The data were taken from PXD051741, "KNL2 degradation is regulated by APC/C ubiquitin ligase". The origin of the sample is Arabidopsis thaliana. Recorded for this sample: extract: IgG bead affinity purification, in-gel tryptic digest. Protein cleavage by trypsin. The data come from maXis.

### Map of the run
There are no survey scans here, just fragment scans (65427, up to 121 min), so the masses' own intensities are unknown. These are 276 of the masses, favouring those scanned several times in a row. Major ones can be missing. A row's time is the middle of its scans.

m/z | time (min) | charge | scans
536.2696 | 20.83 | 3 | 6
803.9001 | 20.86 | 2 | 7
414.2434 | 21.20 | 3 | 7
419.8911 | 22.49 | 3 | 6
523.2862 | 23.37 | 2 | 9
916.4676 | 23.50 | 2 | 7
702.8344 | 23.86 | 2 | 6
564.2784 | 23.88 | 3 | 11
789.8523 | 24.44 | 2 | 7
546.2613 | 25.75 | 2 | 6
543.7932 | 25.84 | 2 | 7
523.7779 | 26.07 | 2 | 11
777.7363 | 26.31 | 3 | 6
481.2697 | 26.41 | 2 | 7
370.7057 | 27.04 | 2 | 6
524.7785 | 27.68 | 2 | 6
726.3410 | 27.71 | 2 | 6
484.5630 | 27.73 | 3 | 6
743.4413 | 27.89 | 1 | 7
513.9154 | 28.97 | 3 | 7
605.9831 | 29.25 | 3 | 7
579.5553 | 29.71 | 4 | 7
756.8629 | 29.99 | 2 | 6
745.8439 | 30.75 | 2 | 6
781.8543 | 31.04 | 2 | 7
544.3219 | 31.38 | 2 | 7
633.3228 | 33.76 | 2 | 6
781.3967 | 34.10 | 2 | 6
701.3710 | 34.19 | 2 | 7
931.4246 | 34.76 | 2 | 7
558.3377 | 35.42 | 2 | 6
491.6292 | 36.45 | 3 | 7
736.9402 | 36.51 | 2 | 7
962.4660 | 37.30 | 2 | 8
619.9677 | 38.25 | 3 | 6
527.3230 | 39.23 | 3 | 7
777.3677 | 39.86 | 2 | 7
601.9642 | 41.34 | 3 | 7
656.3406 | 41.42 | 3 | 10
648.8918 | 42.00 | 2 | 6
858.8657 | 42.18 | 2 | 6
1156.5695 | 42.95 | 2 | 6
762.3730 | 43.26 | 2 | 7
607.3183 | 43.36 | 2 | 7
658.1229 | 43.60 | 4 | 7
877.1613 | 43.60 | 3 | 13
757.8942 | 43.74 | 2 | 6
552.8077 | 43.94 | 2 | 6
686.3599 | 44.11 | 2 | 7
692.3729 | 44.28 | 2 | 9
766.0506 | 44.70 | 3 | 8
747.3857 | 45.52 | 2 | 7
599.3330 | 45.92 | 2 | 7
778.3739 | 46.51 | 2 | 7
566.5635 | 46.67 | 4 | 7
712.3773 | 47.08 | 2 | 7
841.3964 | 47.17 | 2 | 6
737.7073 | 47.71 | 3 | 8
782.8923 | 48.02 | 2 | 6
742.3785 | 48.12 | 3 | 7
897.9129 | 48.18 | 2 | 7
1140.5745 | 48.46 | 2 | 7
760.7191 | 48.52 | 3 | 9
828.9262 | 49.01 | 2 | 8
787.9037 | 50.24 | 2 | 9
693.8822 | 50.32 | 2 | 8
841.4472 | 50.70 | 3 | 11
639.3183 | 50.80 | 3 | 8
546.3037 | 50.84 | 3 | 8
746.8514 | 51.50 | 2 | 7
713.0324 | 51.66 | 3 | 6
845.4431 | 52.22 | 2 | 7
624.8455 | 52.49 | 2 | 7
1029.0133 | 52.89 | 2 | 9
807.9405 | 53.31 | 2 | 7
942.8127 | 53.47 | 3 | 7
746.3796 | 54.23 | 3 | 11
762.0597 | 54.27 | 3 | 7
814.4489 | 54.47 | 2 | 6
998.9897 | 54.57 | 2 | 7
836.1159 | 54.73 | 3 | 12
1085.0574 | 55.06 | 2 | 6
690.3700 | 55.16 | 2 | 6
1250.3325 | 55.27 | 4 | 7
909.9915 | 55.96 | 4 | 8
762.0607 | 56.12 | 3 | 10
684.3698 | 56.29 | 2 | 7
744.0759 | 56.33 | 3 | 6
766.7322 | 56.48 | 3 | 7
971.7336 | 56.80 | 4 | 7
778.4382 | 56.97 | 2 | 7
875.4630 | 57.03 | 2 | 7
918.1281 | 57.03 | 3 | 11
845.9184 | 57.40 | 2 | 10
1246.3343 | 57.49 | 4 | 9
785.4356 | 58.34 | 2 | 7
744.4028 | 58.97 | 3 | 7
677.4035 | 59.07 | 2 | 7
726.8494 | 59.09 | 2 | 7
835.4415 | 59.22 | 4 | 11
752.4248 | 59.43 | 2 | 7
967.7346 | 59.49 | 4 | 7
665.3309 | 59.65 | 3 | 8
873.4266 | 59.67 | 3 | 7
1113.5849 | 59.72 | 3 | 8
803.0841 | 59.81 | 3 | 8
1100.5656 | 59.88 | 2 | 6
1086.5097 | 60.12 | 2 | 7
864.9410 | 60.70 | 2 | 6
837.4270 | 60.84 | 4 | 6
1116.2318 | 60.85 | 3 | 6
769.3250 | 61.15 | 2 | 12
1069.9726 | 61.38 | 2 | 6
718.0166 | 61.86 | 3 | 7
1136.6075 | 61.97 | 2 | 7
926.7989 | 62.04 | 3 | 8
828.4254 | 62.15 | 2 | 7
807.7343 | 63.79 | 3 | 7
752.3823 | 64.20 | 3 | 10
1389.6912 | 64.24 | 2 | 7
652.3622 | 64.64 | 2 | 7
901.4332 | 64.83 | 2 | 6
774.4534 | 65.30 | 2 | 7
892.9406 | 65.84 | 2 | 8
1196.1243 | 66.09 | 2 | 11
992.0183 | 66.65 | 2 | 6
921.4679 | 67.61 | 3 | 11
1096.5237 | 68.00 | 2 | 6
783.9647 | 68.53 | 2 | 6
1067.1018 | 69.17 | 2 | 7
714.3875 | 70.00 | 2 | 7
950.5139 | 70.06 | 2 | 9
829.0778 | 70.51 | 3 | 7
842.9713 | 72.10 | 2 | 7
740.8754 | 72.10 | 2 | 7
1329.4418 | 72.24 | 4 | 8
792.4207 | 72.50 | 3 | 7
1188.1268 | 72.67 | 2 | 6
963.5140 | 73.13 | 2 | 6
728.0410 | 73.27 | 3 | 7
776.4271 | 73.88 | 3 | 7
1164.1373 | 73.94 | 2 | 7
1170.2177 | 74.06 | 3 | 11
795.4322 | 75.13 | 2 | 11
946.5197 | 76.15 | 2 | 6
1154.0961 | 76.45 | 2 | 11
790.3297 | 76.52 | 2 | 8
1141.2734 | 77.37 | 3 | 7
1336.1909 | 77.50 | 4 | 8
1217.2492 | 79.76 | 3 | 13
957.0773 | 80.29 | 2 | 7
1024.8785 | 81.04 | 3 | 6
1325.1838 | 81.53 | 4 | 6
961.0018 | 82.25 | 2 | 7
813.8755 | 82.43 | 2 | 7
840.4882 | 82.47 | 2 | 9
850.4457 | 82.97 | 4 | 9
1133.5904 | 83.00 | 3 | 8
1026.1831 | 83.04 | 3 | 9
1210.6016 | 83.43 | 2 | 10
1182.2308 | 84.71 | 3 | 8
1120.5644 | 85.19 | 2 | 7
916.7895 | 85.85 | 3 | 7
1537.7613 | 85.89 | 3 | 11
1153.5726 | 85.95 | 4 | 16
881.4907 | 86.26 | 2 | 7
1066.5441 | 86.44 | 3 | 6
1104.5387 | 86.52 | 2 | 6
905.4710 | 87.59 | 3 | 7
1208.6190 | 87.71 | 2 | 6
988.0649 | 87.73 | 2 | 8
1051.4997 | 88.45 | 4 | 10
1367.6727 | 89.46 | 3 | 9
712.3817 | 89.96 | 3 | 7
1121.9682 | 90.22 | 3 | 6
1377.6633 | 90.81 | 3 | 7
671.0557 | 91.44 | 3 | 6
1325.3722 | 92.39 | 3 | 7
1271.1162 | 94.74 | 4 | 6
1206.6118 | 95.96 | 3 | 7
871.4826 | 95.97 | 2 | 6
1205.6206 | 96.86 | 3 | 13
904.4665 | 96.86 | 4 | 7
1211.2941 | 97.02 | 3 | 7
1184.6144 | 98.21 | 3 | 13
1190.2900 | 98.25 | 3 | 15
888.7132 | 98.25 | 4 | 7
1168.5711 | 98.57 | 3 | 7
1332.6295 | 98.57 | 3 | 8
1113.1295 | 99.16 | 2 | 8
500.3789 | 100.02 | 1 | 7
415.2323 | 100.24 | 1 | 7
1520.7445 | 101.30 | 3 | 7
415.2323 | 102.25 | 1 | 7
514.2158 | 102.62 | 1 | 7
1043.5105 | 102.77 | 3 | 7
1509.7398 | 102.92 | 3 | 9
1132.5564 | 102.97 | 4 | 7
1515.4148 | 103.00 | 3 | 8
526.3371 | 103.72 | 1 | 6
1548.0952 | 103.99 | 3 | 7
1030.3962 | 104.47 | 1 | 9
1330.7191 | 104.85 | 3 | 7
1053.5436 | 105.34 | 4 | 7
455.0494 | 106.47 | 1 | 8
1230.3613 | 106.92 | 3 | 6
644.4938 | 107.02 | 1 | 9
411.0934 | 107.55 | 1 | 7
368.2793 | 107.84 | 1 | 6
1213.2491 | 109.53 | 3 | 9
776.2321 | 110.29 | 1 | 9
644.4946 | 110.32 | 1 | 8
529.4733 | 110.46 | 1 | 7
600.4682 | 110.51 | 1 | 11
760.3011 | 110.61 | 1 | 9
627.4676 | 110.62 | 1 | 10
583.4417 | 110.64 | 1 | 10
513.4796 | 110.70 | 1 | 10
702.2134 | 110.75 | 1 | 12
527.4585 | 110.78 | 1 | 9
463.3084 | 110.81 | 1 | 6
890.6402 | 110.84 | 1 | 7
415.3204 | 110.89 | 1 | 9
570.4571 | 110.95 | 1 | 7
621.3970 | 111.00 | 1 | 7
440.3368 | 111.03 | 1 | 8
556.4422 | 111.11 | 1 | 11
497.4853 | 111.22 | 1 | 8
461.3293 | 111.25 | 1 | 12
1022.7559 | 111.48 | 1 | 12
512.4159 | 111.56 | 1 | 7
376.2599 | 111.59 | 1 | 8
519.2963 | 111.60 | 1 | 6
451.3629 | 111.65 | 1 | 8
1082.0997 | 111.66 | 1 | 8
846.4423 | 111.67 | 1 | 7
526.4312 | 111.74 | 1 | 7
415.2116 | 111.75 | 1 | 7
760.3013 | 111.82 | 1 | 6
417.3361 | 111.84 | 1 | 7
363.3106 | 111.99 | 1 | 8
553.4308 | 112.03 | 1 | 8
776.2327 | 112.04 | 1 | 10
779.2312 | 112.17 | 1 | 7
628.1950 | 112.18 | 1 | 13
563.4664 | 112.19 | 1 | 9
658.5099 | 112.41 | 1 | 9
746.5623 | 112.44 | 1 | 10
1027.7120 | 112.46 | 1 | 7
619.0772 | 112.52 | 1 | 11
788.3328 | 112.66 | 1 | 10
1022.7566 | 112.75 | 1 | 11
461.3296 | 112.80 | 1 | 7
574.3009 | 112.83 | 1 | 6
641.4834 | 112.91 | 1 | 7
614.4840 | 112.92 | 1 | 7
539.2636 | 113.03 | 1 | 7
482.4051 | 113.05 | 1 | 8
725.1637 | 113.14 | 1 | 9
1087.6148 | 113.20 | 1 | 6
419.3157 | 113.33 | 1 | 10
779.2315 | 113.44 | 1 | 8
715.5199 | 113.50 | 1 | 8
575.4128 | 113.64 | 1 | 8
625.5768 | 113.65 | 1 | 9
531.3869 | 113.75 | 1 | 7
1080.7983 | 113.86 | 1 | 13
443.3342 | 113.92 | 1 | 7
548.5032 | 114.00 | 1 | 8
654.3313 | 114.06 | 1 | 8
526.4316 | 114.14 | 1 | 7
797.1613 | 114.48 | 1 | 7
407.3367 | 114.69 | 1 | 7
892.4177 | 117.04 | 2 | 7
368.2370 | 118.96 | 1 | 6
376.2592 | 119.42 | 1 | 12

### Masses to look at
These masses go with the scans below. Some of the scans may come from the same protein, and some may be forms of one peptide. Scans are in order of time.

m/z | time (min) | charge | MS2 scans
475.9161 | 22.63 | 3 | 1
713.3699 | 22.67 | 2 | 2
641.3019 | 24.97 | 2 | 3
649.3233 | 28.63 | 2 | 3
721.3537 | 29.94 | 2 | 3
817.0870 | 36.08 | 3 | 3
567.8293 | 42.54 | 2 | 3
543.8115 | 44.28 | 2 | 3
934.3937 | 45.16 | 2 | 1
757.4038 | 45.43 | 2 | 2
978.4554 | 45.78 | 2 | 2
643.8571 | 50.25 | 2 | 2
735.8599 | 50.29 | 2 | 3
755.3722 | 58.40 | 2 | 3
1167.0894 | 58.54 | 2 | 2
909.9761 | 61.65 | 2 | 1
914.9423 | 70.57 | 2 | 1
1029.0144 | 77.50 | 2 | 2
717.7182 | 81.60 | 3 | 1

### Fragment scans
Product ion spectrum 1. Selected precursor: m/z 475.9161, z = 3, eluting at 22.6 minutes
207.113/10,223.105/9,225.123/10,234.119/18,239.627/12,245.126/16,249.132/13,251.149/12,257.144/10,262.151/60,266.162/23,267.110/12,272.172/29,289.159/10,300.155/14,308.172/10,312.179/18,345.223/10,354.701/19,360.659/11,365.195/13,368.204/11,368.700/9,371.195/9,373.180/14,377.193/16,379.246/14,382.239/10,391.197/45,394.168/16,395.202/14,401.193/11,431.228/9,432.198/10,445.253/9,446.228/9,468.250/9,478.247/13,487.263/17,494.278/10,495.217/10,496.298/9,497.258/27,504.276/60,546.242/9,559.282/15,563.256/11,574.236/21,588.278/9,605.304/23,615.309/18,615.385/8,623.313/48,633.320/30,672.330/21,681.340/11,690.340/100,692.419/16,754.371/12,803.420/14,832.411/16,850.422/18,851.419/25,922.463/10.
Leading candidate: KHEVEIGELESR, probability 0.99
Protein: Structural maintenance of chromosomes protein 3 (SMC3, Q56YN8)
Fragment assignments:
- 262.151: y2
- 391.197: y3
- 504.276: y4
- 633.320: y5
- 690.340: y6
- 803.420: y7
- 266.162: b2
- 395.202: b3
- 494.278: b4
- 623.313: b5
- 368.700: b6^2
- 922.463: b8
- 245.126: y2-NH3
- 373.180: y3-H2O
- 615.309: y5-H2O
- 672.330: y6-H2O
- 249.132: b2-NH3
- 377.193: b3-H2O
- 605.304: b5-H2O
- 267.110: internal HE
- 300.155: internal EIG
- 495.217: internal HEVE

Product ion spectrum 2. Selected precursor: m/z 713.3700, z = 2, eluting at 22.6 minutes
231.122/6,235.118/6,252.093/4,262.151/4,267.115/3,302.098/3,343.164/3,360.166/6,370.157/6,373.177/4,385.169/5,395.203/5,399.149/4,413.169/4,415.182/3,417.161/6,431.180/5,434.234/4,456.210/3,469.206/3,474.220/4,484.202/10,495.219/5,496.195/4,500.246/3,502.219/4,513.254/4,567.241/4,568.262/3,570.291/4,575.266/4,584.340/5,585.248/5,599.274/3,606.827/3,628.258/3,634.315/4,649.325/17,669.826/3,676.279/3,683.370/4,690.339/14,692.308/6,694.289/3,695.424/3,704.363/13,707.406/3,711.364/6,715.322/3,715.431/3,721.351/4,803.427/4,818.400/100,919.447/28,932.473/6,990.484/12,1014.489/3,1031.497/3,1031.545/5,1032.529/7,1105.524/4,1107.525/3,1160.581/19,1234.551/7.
The same neutral mass as scan 1, in a different charge state and at about the same time. The peaks in common include that scan's b3, y2, y6 and y7.
Leading candidate: KHEVEIGELESR, probability 0.99
Protein: Structural maintenance of chromosomes protein 3 (SMC3, Q56YN8)
Fragment assignments:
- 262.151: y2
- 690.339: y6
- 803.427: y7
- 932.473: y8
- 1031.545: y9
- 1160.581: y10
- 649.325: y11^2
- 395.203: b3
- 704.363: parent-H2O^2
- 495.219: internal HEVE

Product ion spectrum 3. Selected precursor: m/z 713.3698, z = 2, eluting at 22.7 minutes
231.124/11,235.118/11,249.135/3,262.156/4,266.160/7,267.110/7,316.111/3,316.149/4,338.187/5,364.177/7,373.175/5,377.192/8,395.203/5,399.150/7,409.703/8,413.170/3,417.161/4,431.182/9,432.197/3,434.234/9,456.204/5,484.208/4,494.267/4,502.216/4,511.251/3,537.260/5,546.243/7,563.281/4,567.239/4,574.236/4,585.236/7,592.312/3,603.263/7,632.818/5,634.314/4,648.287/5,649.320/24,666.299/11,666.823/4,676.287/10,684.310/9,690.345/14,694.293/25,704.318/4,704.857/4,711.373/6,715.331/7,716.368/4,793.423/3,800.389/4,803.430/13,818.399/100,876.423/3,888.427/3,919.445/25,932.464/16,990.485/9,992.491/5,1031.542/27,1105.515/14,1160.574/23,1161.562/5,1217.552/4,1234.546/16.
The same precursor as scan 2 and at about the same time. Recurring here: that scan's b3, y2, y6, y7, y8, y9, y10 and y11^2.
Leading candidate: KHEVEIGELESR, probability 0.99
Protein: Structural maintenance of chromosomes protein 3 (SMC3, Q56YN8)
Fragment assignments:
- 262.156: y2
- 690.345: y6
- 803.430: y7
- 932.464: y8
- 1031.542: y9
- 1160.574: y10
- 649.320: y11^2
- 266.160: b2
- 395.203: b3
- 494.267: b4
- 793.423: b7
- 249.135: b2-NH3
- 377.192: b3-H2O
- 704.857: parent-NH3^2

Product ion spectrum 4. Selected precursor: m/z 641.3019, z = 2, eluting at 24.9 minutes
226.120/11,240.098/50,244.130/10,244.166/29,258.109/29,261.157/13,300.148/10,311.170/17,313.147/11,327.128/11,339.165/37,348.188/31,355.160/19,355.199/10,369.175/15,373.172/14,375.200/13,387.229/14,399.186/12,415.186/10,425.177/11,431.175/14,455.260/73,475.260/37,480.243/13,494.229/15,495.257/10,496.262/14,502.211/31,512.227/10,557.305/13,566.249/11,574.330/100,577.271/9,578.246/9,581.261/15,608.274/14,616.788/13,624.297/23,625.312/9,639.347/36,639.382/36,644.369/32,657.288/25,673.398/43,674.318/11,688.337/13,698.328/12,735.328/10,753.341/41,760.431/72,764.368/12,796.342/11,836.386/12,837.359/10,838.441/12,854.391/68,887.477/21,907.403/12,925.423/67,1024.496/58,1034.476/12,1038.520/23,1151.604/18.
Leading candidate: EQVATEEFSNK, probability 0.99
Protein: Structural maintenance of chromosomes protein 3 (SMC3, Q56YN8)
Fragment assignments:
- 261.157: y2
- 348.188: y3
- 495.257: y4
- 624.297: y5
- 753.341: y6
- 854.391: y7
- 925.423: y8
- 1024.496: y9
- 258.109: b2
- 244.130: y2-NH3
- 735.328: y6-H2O
- 836.386: y7-H2O
- 837.359: y7-NH3
- 240.098: b2-H2O
- 339.165: b3-H2O
- 431.175: internal ATEE

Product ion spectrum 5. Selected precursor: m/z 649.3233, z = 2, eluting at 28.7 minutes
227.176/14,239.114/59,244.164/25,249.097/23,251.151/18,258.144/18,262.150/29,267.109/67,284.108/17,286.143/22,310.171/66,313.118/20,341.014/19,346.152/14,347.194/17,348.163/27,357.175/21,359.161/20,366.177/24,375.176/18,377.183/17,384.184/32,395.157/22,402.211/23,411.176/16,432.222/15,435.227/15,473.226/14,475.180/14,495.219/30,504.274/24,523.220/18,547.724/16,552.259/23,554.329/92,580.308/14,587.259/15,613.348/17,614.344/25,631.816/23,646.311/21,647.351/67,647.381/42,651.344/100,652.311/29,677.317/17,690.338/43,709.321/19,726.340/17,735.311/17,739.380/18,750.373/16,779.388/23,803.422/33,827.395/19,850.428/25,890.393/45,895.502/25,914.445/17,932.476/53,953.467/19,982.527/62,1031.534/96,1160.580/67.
Against scan 3, this peptide measures about 128.09 Da lighter. The peaks in common include that scan's y2, y6, y7, y8, y9 and y10. Shifted by that mass: scan 3's b3 to 267.109 (b2 here), b4 to 366.177 (b3 here).
Leading candidate: HEVEIGELESR, probability 0.99
Protein: Structural maintenance of chromosomes protein 3 (SMC3, Q56YN8)
Fragment assignments:
- 262.150: y2
- 504.274: y4
- 690.338: y6
- 803.422: y7
- 402.211: y7^2
- 932.476: y8
- 1031.534: y9
- 1160.580: y10
- 267.109: b2
- 366.177: b3
- 495.219: b4
- 914.445: y8-H2O
- 249.097: b2-H2O
- 348.163: b3-H2O
- 239.114: a2

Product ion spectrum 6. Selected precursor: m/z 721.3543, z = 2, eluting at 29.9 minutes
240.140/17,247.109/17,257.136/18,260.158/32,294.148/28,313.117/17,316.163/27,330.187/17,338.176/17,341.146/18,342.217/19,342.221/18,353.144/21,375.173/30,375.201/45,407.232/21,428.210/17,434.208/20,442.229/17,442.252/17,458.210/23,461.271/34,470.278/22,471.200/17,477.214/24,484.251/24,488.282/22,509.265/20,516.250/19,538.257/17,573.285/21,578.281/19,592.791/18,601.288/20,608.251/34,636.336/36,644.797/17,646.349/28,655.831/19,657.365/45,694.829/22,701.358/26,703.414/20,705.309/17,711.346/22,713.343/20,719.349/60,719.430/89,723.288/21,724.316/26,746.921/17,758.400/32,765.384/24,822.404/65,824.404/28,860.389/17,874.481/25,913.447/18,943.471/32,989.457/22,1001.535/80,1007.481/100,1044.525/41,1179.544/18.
Leading candidate: VSFTGQGETQLM(ox)K, probability 0.99
Protein: Structural maintenance of chromosomes protein 3 (SMC3, Q56YN8)
Fragment assignments:
- 294.148: y2
- 407.232: y3
- 636.336: y5
- 765.384: y6
- 822.404: y7
- 1007.481: y9
- 758.400: y7-CH4SO
- 1044.525: y10-CH4SO
- 316.163: b3-H2O

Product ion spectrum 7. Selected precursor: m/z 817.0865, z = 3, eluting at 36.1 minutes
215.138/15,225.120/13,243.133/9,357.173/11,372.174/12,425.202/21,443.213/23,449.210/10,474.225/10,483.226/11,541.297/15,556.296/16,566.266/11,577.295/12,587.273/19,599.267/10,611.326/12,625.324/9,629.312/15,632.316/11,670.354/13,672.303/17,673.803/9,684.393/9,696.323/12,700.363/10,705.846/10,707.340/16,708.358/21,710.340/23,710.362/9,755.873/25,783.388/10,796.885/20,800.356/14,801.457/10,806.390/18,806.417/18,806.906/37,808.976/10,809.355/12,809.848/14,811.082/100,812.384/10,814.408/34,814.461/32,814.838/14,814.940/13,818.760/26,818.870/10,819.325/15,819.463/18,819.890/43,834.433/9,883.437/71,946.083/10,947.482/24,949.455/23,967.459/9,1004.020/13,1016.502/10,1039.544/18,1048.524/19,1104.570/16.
Leading candidate: ELEAIKPLYESQVDKENQTSK, probability 0.99
Protein: Structural maintenance of chromosomes protein 3 (SMC3, Q56YN8)
Fragment assignments:
- 577.295: y5
- 834.433: y7
- 949.455: y8
- 1048.524: y9
- 632.316: y11^2
- 883.437: y15^2
- 947.482: y16^2
- 1004.020: y17^2
- 1039.544: y18^2
- 243.133: b2
- 372.174: b3
- 443.213: b4
- 556.296: b5
- 684.393: b6
- 225.120: b2-H2O
- 425.202: b4-H2O
- 215.138: a2
- 811.082: parent-H2O^3

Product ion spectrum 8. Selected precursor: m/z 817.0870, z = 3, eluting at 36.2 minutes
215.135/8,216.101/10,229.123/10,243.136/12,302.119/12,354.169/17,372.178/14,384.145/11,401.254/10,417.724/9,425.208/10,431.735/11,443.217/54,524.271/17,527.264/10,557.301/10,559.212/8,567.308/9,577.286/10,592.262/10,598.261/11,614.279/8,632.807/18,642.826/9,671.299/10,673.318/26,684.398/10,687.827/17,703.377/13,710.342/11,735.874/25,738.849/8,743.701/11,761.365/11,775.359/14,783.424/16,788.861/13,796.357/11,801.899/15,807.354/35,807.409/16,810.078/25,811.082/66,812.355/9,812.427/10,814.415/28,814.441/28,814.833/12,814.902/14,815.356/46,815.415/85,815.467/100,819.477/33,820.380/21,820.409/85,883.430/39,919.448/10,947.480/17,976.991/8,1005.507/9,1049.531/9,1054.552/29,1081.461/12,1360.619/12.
Same precursor as scan 7 and at about the same time. Recurring here: scan 7's b2, b3, b4, b6, y5, y15^2 and y16^2.
Leading candidate: ELEAIKPLYESQVDKENQTSK, probability 0.90
Protein: Structural maintenance of chromosomes protein 3 (SMC3, Q56YN8)
Fragment assignments:
- 577.286: y5
- 417.724: y7^2
- 883.430: y15^2
- 947.480: y16^2
- 243.136: b2
- 372.178: b3
- 443.217: b4
- 684.398: b6
- 687.827: y12-H2O^2
- 354.169: b3-H2O
- 425.208: b4-H2O
- 1049.531: b18-NH3^2
- 215.135: a2
- 811.082: parent-H2O^3

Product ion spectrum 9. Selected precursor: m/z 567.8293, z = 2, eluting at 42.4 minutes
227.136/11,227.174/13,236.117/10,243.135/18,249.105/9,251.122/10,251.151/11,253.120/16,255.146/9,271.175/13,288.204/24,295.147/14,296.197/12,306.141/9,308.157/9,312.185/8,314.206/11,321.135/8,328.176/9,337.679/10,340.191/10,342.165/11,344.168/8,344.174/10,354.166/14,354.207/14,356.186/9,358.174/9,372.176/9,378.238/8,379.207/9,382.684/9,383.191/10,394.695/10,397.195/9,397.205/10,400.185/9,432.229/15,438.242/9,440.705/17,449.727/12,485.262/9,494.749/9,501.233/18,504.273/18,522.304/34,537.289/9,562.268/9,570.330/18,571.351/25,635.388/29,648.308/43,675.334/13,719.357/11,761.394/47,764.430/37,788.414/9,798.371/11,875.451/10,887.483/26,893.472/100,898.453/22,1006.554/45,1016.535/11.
Leading candidate: KLEELFSLR, probability 0.99
Protein: Structural maintenance of chromosomes protein 3 (SMC3, Q56YN8)
Fragment assignments:
- 288.204: y2
- 522.304: y4
- 635.388: y5
- 764.430: y6
- 893.472: y7
- 1006.554: y8
- 271.175: y2-NH3
- 354.207: b3-NH3
- 354.166: internal LEE-H2O
- 372.176: internal LEE
- 485.262: internal LEEL

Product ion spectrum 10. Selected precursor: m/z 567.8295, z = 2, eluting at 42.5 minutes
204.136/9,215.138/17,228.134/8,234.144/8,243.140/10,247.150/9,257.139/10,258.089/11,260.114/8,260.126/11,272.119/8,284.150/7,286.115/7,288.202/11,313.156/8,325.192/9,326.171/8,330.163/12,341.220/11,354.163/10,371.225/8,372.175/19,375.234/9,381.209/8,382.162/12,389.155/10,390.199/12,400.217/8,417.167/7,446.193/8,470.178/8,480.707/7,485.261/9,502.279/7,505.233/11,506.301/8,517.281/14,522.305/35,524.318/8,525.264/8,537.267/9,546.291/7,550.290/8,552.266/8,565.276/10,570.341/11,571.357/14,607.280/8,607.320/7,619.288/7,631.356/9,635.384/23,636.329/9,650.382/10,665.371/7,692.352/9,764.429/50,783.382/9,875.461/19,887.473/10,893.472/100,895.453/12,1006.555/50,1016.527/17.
Same precursor as scan 9 and at about the same time. Recurring here: that scan's y2, y4, y5, y6, y7 and y8.
Leading candidate: KLEELFSLR, probability 0.99
Protein: Structural maintenance of chromosomes protein 3 (SMC3, Q56YN8)
Fragment assignments:
- 288.202: y2
- 375.234: y3
- 522.305: y4
- 635.384: y5
- 764.429: y6
- 893.472: y7
- 1006.555: y8
- 371.225: b3
- 875.461: y7-H2O
- 354.163: internal LEE-H2O
- 372.175: internal LEE
- 390.199: internal ELF
- 485.261: internal LEEL

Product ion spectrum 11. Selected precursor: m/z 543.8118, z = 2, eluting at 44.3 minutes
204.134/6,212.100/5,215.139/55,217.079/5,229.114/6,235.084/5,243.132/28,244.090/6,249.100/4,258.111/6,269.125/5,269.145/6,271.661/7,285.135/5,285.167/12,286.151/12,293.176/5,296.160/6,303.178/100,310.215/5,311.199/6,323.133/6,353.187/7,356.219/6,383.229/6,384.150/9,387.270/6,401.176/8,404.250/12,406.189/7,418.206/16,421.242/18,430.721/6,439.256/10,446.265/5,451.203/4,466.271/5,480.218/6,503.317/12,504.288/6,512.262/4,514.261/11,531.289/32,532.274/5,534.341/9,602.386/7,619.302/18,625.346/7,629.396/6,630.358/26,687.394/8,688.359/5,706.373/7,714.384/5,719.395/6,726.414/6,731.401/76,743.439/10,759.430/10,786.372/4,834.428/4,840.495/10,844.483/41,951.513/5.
Leading candidate: ELITVLDQR, probability 0.99
Protein: Structural maintenance of chromosomes protein 3 (SMC3, Q56YN8)
Fragment assignments:
- 303.178: y2
- 418.206: y3
- 531.289: y4
- 630.358: y5
- 731.401: y6
- 844.483: y7
- 243.132: b2
- 356.219: b3
- 285.167: y2-H2O
- 286.151: y2-NH3
- 401.176: y3-NH3
- 514.261: y4-NH3
- 714.384: y6-NH3
- 439.256: b4-H2O
- 215.139: a2

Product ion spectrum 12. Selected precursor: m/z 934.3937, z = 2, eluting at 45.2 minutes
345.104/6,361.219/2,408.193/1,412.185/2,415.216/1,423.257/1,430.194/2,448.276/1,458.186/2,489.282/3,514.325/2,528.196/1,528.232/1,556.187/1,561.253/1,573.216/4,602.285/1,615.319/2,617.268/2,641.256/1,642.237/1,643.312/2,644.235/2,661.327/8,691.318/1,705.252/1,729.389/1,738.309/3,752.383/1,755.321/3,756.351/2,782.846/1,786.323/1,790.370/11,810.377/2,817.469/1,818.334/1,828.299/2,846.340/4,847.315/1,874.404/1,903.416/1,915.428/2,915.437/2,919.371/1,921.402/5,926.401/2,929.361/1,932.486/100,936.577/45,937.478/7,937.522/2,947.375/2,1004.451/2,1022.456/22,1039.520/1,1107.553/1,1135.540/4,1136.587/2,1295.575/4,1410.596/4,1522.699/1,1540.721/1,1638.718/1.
Leading candidate: NDDLDC(cam)ITMEGDQVSR, probability 0.99
Protein: Structural maintenance of chromosomes protein 3 (SMC3, Q56YN8)
Fragment assignments:
- 361.219: y3
- 489.282: y4
- 661.327: y6
- 790.370: y7
- 921.402: y8
- 1022.456: y9
- 1135.540: y10
- 1295.575: y11
- 1410.596: y12
- 1638.718: y14
- 345.104: b3
- 458.186: b4
- 573.216: b5
- 846.340: b7
- 947.375: b8
- 643.312: y6-H2O
- 1004.451: y9-H2O
- 556.187: b5-NH3
- 929.361: b8-H2O
- 430.194: a4
- 818.334: a7

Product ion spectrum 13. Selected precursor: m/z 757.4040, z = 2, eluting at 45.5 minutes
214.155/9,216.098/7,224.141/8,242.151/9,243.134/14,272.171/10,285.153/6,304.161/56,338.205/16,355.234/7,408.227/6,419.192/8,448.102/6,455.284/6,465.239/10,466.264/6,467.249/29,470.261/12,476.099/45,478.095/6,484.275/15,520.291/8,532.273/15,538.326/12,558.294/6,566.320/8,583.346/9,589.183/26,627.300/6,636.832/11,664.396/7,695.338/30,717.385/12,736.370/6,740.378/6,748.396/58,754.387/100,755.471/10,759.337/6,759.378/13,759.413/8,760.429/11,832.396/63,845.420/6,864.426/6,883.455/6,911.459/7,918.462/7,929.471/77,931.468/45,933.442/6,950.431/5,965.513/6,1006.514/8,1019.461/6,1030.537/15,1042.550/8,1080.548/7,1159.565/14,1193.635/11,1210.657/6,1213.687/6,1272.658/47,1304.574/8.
Leading candidate: QIIEVVHYLDER, probability 0.99
Protein: Structural maintenance of chromosomes protein 3 (SMC3, Q56YN8)
Fragment assignments:
- 304.161: y2
- 419.192: y3
- 532.273: y4
- 695.338: y5
- 832.396: y6
- 931.468: y7
- 1030.537: y8
- 1159.565: y9
- 1272.658: y10
- 636.832: y10^2
- 242.151: b2
- 355.234: b3
- 484.275: b4
- 583.346: b5
- 1210.657: b10
- 224.141: b2-H2O
- 338.205: b3-NH3
- 466.264: b4-H2O
- 467.249: b4-NH3
- 566.320: b5-NH3
- 664.396: b6-H2O
- 965.513: b8-NH3
- 1193.635: b10-NH3
- 214.155: a2
- 748.396: parent-H2O^2
- 243.134: internal IE
- 455.284: internal IIEV

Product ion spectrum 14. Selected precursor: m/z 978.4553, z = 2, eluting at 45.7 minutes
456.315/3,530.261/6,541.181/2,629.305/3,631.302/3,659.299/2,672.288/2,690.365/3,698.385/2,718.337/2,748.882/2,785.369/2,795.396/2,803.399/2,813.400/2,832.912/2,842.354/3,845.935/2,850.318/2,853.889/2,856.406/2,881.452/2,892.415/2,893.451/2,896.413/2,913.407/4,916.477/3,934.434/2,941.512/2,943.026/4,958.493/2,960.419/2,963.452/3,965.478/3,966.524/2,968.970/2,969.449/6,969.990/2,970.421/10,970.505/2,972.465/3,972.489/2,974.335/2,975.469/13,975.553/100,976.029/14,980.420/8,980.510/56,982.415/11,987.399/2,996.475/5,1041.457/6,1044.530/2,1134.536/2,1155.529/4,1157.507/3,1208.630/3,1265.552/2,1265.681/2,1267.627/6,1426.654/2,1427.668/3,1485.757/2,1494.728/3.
Leading candidate: EAEMGTELVDHLTPEER, probability 0.90
Protein: Structural maintenance of chromosomes protein 3 (SMC3, Q56YN8)
Fragment assignments:
- 530.261: y4
- 631.302: y5
- 881.452: y7
- 996.475: y8
- 1208.630: y10
- 960.419: b9
- 1426.654: b13
- 969.449: parent-H2O^2
- 1427.668: b13 M+1
Apparently also in the isolation window: SSGEDTIILAGAEYGSGSSR, 2+, precursor 978.96. Ions: y9 913.407, y10 970.421, y11 1041.457, y13 1267.627

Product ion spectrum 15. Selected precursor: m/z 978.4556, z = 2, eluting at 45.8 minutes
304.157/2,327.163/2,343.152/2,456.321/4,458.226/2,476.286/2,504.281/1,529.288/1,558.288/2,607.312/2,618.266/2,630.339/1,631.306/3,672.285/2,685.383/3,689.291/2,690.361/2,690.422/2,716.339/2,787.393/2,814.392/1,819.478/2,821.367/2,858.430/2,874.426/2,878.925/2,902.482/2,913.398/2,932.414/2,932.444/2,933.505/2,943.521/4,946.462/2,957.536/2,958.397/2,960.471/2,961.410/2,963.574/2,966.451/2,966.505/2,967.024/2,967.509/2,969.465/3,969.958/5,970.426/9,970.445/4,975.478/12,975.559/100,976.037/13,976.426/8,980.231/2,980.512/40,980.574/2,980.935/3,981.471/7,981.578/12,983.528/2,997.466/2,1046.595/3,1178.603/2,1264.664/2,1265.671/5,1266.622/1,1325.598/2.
Leading candidate: EAEMGTELVDHLTPEER, probability 0.60
Protein: Structural maintenance of chromosomes protein 3 (SMC3, Q56YN8), if the peptide is right
Fragment assignments:
- 304.157: y2
- 631.306: y5
- 1325.598: b12
- 969.465: parent-H2O^2
- 969.958: parent-NH3^2

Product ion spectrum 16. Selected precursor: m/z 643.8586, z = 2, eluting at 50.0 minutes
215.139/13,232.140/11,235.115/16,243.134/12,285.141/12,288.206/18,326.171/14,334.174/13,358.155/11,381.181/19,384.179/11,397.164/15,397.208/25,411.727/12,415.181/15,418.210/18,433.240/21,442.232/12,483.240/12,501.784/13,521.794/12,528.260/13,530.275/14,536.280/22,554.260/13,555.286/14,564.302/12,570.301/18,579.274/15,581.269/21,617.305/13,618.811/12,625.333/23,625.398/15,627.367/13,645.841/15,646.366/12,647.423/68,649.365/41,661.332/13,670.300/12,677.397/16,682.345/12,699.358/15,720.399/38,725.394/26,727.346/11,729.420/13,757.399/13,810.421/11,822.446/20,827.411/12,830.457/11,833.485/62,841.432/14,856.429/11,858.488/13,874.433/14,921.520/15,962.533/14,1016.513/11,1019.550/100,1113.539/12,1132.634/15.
Leading candidate: GPLGELALTYPR, probability 0.99
Protein: Large ribosomal subunit protein uL6c (RPL6, O23049)
Fragment assignments:
- 536.280: y4
- 649.365: y5
- 720.399: y6
- 833.485: y7
- 962.533: y8
- 1019.550: y9
- 1132.634: y10
- 418.210: y3-NH3
- 397.208: internal PLGE

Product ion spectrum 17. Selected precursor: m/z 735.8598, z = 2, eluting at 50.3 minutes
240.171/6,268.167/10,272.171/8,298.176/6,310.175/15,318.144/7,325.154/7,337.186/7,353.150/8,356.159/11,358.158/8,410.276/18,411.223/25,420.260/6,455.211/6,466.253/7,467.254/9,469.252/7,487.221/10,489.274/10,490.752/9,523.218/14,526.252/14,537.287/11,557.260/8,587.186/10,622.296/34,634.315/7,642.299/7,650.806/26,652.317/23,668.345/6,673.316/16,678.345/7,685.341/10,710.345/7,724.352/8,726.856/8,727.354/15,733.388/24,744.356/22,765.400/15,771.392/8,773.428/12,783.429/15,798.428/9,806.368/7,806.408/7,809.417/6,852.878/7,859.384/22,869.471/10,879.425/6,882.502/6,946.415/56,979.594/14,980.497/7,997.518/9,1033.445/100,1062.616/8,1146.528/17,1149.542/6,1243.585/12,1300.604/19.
Leading candidate: GLGPLSSDAFDTYK, probability 0.99
Protein: Structural maintenance of chromosomes protein 3 (SMC3, Q56YN8)
Fragment assignments:
- 310.175: y2
- 411.223: y3
- 526.252: y4
- 673.316: y5
- 744.356: y6
- 859.384: y7
- 946.415: y8
- 1033.445: y9
- 1146.528: y10
- 1243.585: y11
- 622.296: y11^2
- 1300.604: y12
- 650.806: y12^2
- 727.354: b8
- 642.299: y12-NH3^2
- 420.260: b5-H2O
- 726.856: parent-H2O^2
- 268.167: internal LGP
- 298.176: internal PLS

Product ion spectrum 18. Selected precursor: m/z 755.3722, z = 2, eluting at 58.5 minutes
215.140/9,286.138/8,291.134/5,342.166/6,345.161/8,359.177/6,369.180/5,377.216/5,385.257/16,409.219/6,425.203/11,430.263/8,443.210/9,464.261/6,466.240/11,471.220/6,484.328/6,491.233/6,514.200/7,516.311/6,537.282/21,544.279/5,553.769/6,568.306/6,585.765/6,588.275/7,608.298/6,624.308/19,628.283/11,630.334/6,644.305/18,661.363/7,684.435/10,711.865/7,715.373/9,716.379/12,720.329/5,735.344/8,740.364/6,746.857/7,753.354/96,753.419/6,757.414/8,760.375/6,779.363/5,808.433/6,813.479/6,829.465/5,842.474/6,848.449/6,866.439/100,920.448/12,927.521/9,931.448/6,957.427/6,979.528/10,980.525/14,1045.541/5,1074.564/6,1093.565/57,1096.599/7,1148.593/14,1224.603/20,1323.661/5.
Leading candidate: GEVMNLLESAGFSR, probability 0.99
Protein: Structural maintenance of chromosomes protein 3 (SMC3, Q56YN8)
Fragment assignments:
- 409.219: y3
- 466.240: y4
- 537.282: y5
- 624.308: y6
- 753.354: y7
- 866.439: y8
- 979.528: y9
- 1093.565: y10
- 1224.603: y11
- 1323.661: y12
- 286.138: b3
- 644.305: b6
- 735.344: y7-H2O
- 425.203: y8-NH3^2
- 514.200: b5-NH3
- 740.364: b7-NH3
- 746.857: parent-NH3^2
- 345.161: internal VMN
- 359.177: internal MNL

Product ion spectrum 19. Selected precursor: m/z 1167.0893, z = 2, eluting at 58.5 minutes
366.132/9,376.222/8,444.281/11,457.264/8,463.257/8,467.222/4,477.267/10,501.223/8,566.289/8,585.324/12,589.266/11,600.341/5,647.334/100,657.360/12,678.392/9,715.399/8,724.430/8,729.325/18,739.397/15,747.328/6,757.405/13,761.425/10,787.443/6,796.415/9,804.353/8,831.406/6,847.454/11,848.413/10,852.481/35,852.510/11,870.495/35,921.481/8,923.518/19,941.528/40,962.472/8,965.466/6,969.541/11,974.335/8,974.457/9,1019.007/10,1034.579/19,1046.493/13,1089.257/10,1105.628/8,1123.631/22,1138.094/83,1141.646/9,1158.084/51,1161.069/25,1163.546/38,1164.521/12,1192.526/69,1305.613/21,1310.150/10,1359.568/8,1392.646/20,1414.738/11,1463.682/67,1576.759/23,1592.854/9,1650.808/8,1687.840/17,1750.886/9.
Leading candidate: ITELQATIASIDDDSLPSSAGTK, probability 0.99
Protein: Structural maintenance of chromosomes protein 3 (SMC3, Q56YN8)
Fragment assignments:
- 376.222: y4
- 463.257: y5
- 647.334: y7
- 847.454: y9
- 962.472: y10
- 1192.526: y12
- 1305.613: y13
- 1392.646: y14
- 1463.682: y15
- 1576.759: y16
- 457.264: b4
- 585.324: b5
- 757.405: b7
- 870.495: b8
- 941.528: b9
- 1141.646: b11
- 739.397: b7-H2O
- 852.481: b8-H2O
- 923.518: b9-H2O
- 1123.631: b11-H2O
- 1158.084: parent-H2O^2

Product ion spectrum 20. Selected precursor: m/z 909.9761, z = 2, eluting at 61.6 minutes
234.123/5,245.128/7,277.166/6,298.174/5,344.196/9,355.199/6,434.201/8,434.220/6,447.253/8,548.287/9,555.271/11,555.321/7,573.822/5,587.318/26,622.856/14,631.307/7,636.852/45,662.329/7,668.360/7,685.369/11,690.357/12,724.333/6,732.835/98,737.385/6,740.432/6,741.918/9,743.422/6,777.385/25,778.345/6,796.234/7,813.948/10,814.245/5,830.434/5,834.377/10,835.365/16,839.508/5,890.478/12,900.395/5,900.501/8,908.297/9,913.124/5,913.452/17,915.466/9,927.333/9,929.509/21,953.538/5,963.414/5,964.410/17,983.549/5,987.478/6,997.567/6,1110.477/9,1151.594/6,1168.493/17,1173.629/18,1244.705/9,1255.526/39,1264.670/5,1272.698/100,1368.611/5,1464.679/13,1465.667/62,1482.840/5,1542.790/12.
Leading candidate: (+26)-IHFMLSSYAPVISAEK, probability 0.35
Protein: Tubulin alpha-2 chain (TUBA2, B9DGT7) (or a close relative), if the peptide is right
Fragment assignments:
- 434.220: y4
- 743.422: y7
- 1151.594: y11
- 1264.670: y12
- 1542.790: y14
- 277.166: b2
- 555.271: b4
- 668.360: b5
- 737.385: b6-H2O
- 987.478: b8-H2O

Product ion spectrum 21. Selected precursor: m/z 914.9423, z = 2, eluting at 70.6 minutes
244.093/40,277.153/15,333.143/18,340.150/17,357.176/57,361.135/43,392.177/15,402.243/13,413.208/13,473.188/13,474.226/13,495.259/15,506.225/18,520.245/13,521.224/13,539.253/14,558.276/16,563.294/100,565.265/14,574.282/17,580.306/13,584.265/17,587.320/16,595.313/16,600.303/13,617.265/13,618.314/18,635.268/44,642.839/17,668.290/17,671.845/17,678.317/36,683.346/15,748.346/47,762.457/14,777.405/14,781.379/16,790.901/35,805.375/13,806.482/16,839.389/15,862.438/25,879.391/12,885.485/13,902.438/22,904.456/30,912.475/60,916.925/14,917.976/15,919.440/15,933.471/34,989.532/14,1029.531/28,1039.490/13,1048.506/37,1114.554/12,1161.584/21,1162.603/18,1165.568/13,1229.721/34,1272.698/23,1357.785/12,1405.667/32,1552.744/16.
Leading candidate: YLFDEIDAALDPQYR, probability 0.99
Protein: Structural maintenance of chromosomes protein 3 (SMC3, Q56YN8)
Fragment assignments:
- 563.294: y4
- 678.317: y5
- 862.438: y7
- 933.471: y8
- 1048.506: y9
- 1161.584: y10
- 1405.667: y12
- 1552.744: y13
- 277.153: b2
- 539.253: b4
- 668.290: b5
- 781.379: b6
- 473.188: internal DEID

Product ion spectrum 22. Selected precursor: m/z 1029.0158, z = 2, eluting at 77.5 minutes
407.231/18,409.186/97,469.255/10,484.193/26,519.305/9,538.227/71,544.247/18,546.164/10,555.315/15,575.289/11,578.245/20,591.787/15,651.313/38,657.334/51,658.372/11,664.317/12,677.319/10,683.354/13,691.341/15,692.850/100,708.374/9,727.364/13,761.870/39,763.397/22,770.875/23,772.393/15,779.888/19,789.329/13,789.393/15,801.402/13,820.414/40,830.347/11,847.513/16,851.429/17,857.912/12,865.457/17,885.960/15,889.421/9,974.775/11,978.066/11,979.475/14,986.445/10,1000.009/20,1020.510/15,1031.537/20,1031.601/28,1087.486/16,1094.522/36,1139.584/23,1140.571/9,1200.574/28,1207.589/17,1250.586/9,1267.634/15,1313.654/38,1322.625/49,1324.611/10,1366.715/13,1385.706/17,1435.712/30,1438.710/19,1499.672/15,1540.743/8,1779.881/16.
Leading candidate: DVFSELVQDGYGNLIIM(ox)K, probability 0.90
Protein: Structural maintenance of chromosomes protein 3 (SMC3, Q56YN8)
Fragment assignments:
- 407.231: y3
- 1139.584: y10
- 1267.634: y11
- 1366.715: y12
- 578.245: b5
- 691.341: b6
- 1250.586: y11-NH3
- 772.393: b7-H2O
- 1020.510: parent-NH3^2

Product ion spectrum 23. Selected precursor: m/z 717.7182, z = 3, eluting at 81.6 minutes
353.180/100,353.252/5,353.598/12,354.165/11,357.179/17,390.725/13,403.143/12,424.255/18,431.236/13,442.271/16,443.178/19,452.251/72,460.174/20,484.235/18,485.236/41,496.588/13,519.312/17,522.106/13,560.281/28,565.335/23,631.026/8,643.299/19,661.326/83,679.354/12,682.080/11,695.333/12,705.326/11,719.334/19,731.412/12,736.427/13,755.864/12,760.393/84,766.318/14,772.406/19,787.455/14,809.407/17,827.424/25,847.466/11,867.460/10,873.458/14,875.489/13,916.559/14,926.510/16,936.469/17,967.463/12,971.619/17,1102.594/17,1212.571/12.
Leading candidate: (pyro)-QLQVIDQQITQLVTEQQR, probability 0.99
Protein: Structural maintenance of chromosomes protein 3 (SMC3, Q56YN8)
Fragment assignments:
- 431.236: y3
- 560.281: y4
- 661.326: y5
- 760.393: y6
- 1102.594: y9
- 353.180: b3
- 452.251: b4
- 565.335: b5
- 936.469: b8
- 424.255: a4
- 357.179: internal IDQ
- 485.236: internal IDQQ

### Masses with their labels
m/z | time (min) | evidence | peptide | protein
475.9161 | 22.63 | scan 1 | KHEVEIGELESR | SMC3
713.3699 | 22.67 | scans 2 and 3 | KHEVEIGELESR | SMC3
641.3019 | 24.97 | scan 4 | EQVATEEFSNK | SMC3
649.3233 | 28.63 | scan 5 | HEVEIGELESR | SMC3
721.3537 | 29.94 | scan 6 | VSFTGQGETQLM(ox)K | SMC3
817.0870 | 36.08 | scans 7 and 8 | ELEAIKPLYESQVDKENQTSK | SMC3
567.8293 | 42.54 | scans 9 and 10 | KLEELFSLR | SMC3
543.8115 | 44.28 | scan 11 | ELITVLDQR | SMC3
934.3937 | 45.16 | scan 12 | NDDLDC(cam)ITMEGDQVSR | SMC3
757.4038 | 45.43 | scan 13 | QIIEVVHYLDER | SMC3
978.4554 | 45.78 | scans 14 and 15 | EAEMGTELVDHLTPEER | SMC3
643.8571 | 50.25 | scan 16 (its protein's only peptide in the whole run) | GPLGELALTYPR | RPL6 (rests on one peptide)
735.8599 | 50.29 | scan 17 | GLGPLSSDAFDTYK | SMC3
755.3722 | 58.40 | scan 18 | GEVMNLLESAGFSR | SMC3
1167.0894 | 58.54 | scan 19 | ITELQATIASIDDDSLPSSAGTK | SMC3
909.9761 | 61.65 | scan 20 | (+26)-IHFMLSSYAPVISAEK (only a guess) | TUBA2 (or a close relative), if the peptide is right
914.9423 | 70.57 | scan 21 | YLFDEIDAALDPQYR | SMC3
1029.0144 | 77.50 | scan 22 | DVFSELVQDGYGNLIIM(ox)K | SMC3
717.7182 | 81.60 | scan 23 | (pyro)-QLQVIDQQITQLVTEQQR | SMC3

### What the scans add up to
- Scans 1, 2, 3, 4, 5, 6, 7, 8, 9, 10, 11, 12, 13, 14, 17, 18, 19, 21, 22 and 23: 16 peptides of Structural maintenance of chromosomes protein 3 (SMC3, Q56YN8). These scans cover residues 16-26, 119-132, 188-199, 343-363, 436-447, 636-651, 693-710, 768-784, 830-852, 911-919, 935-948, 1006-1014, 1032-1049, 1085-1097 and 1124-1138 of its 1204 residues. Scan 15 may belong here too.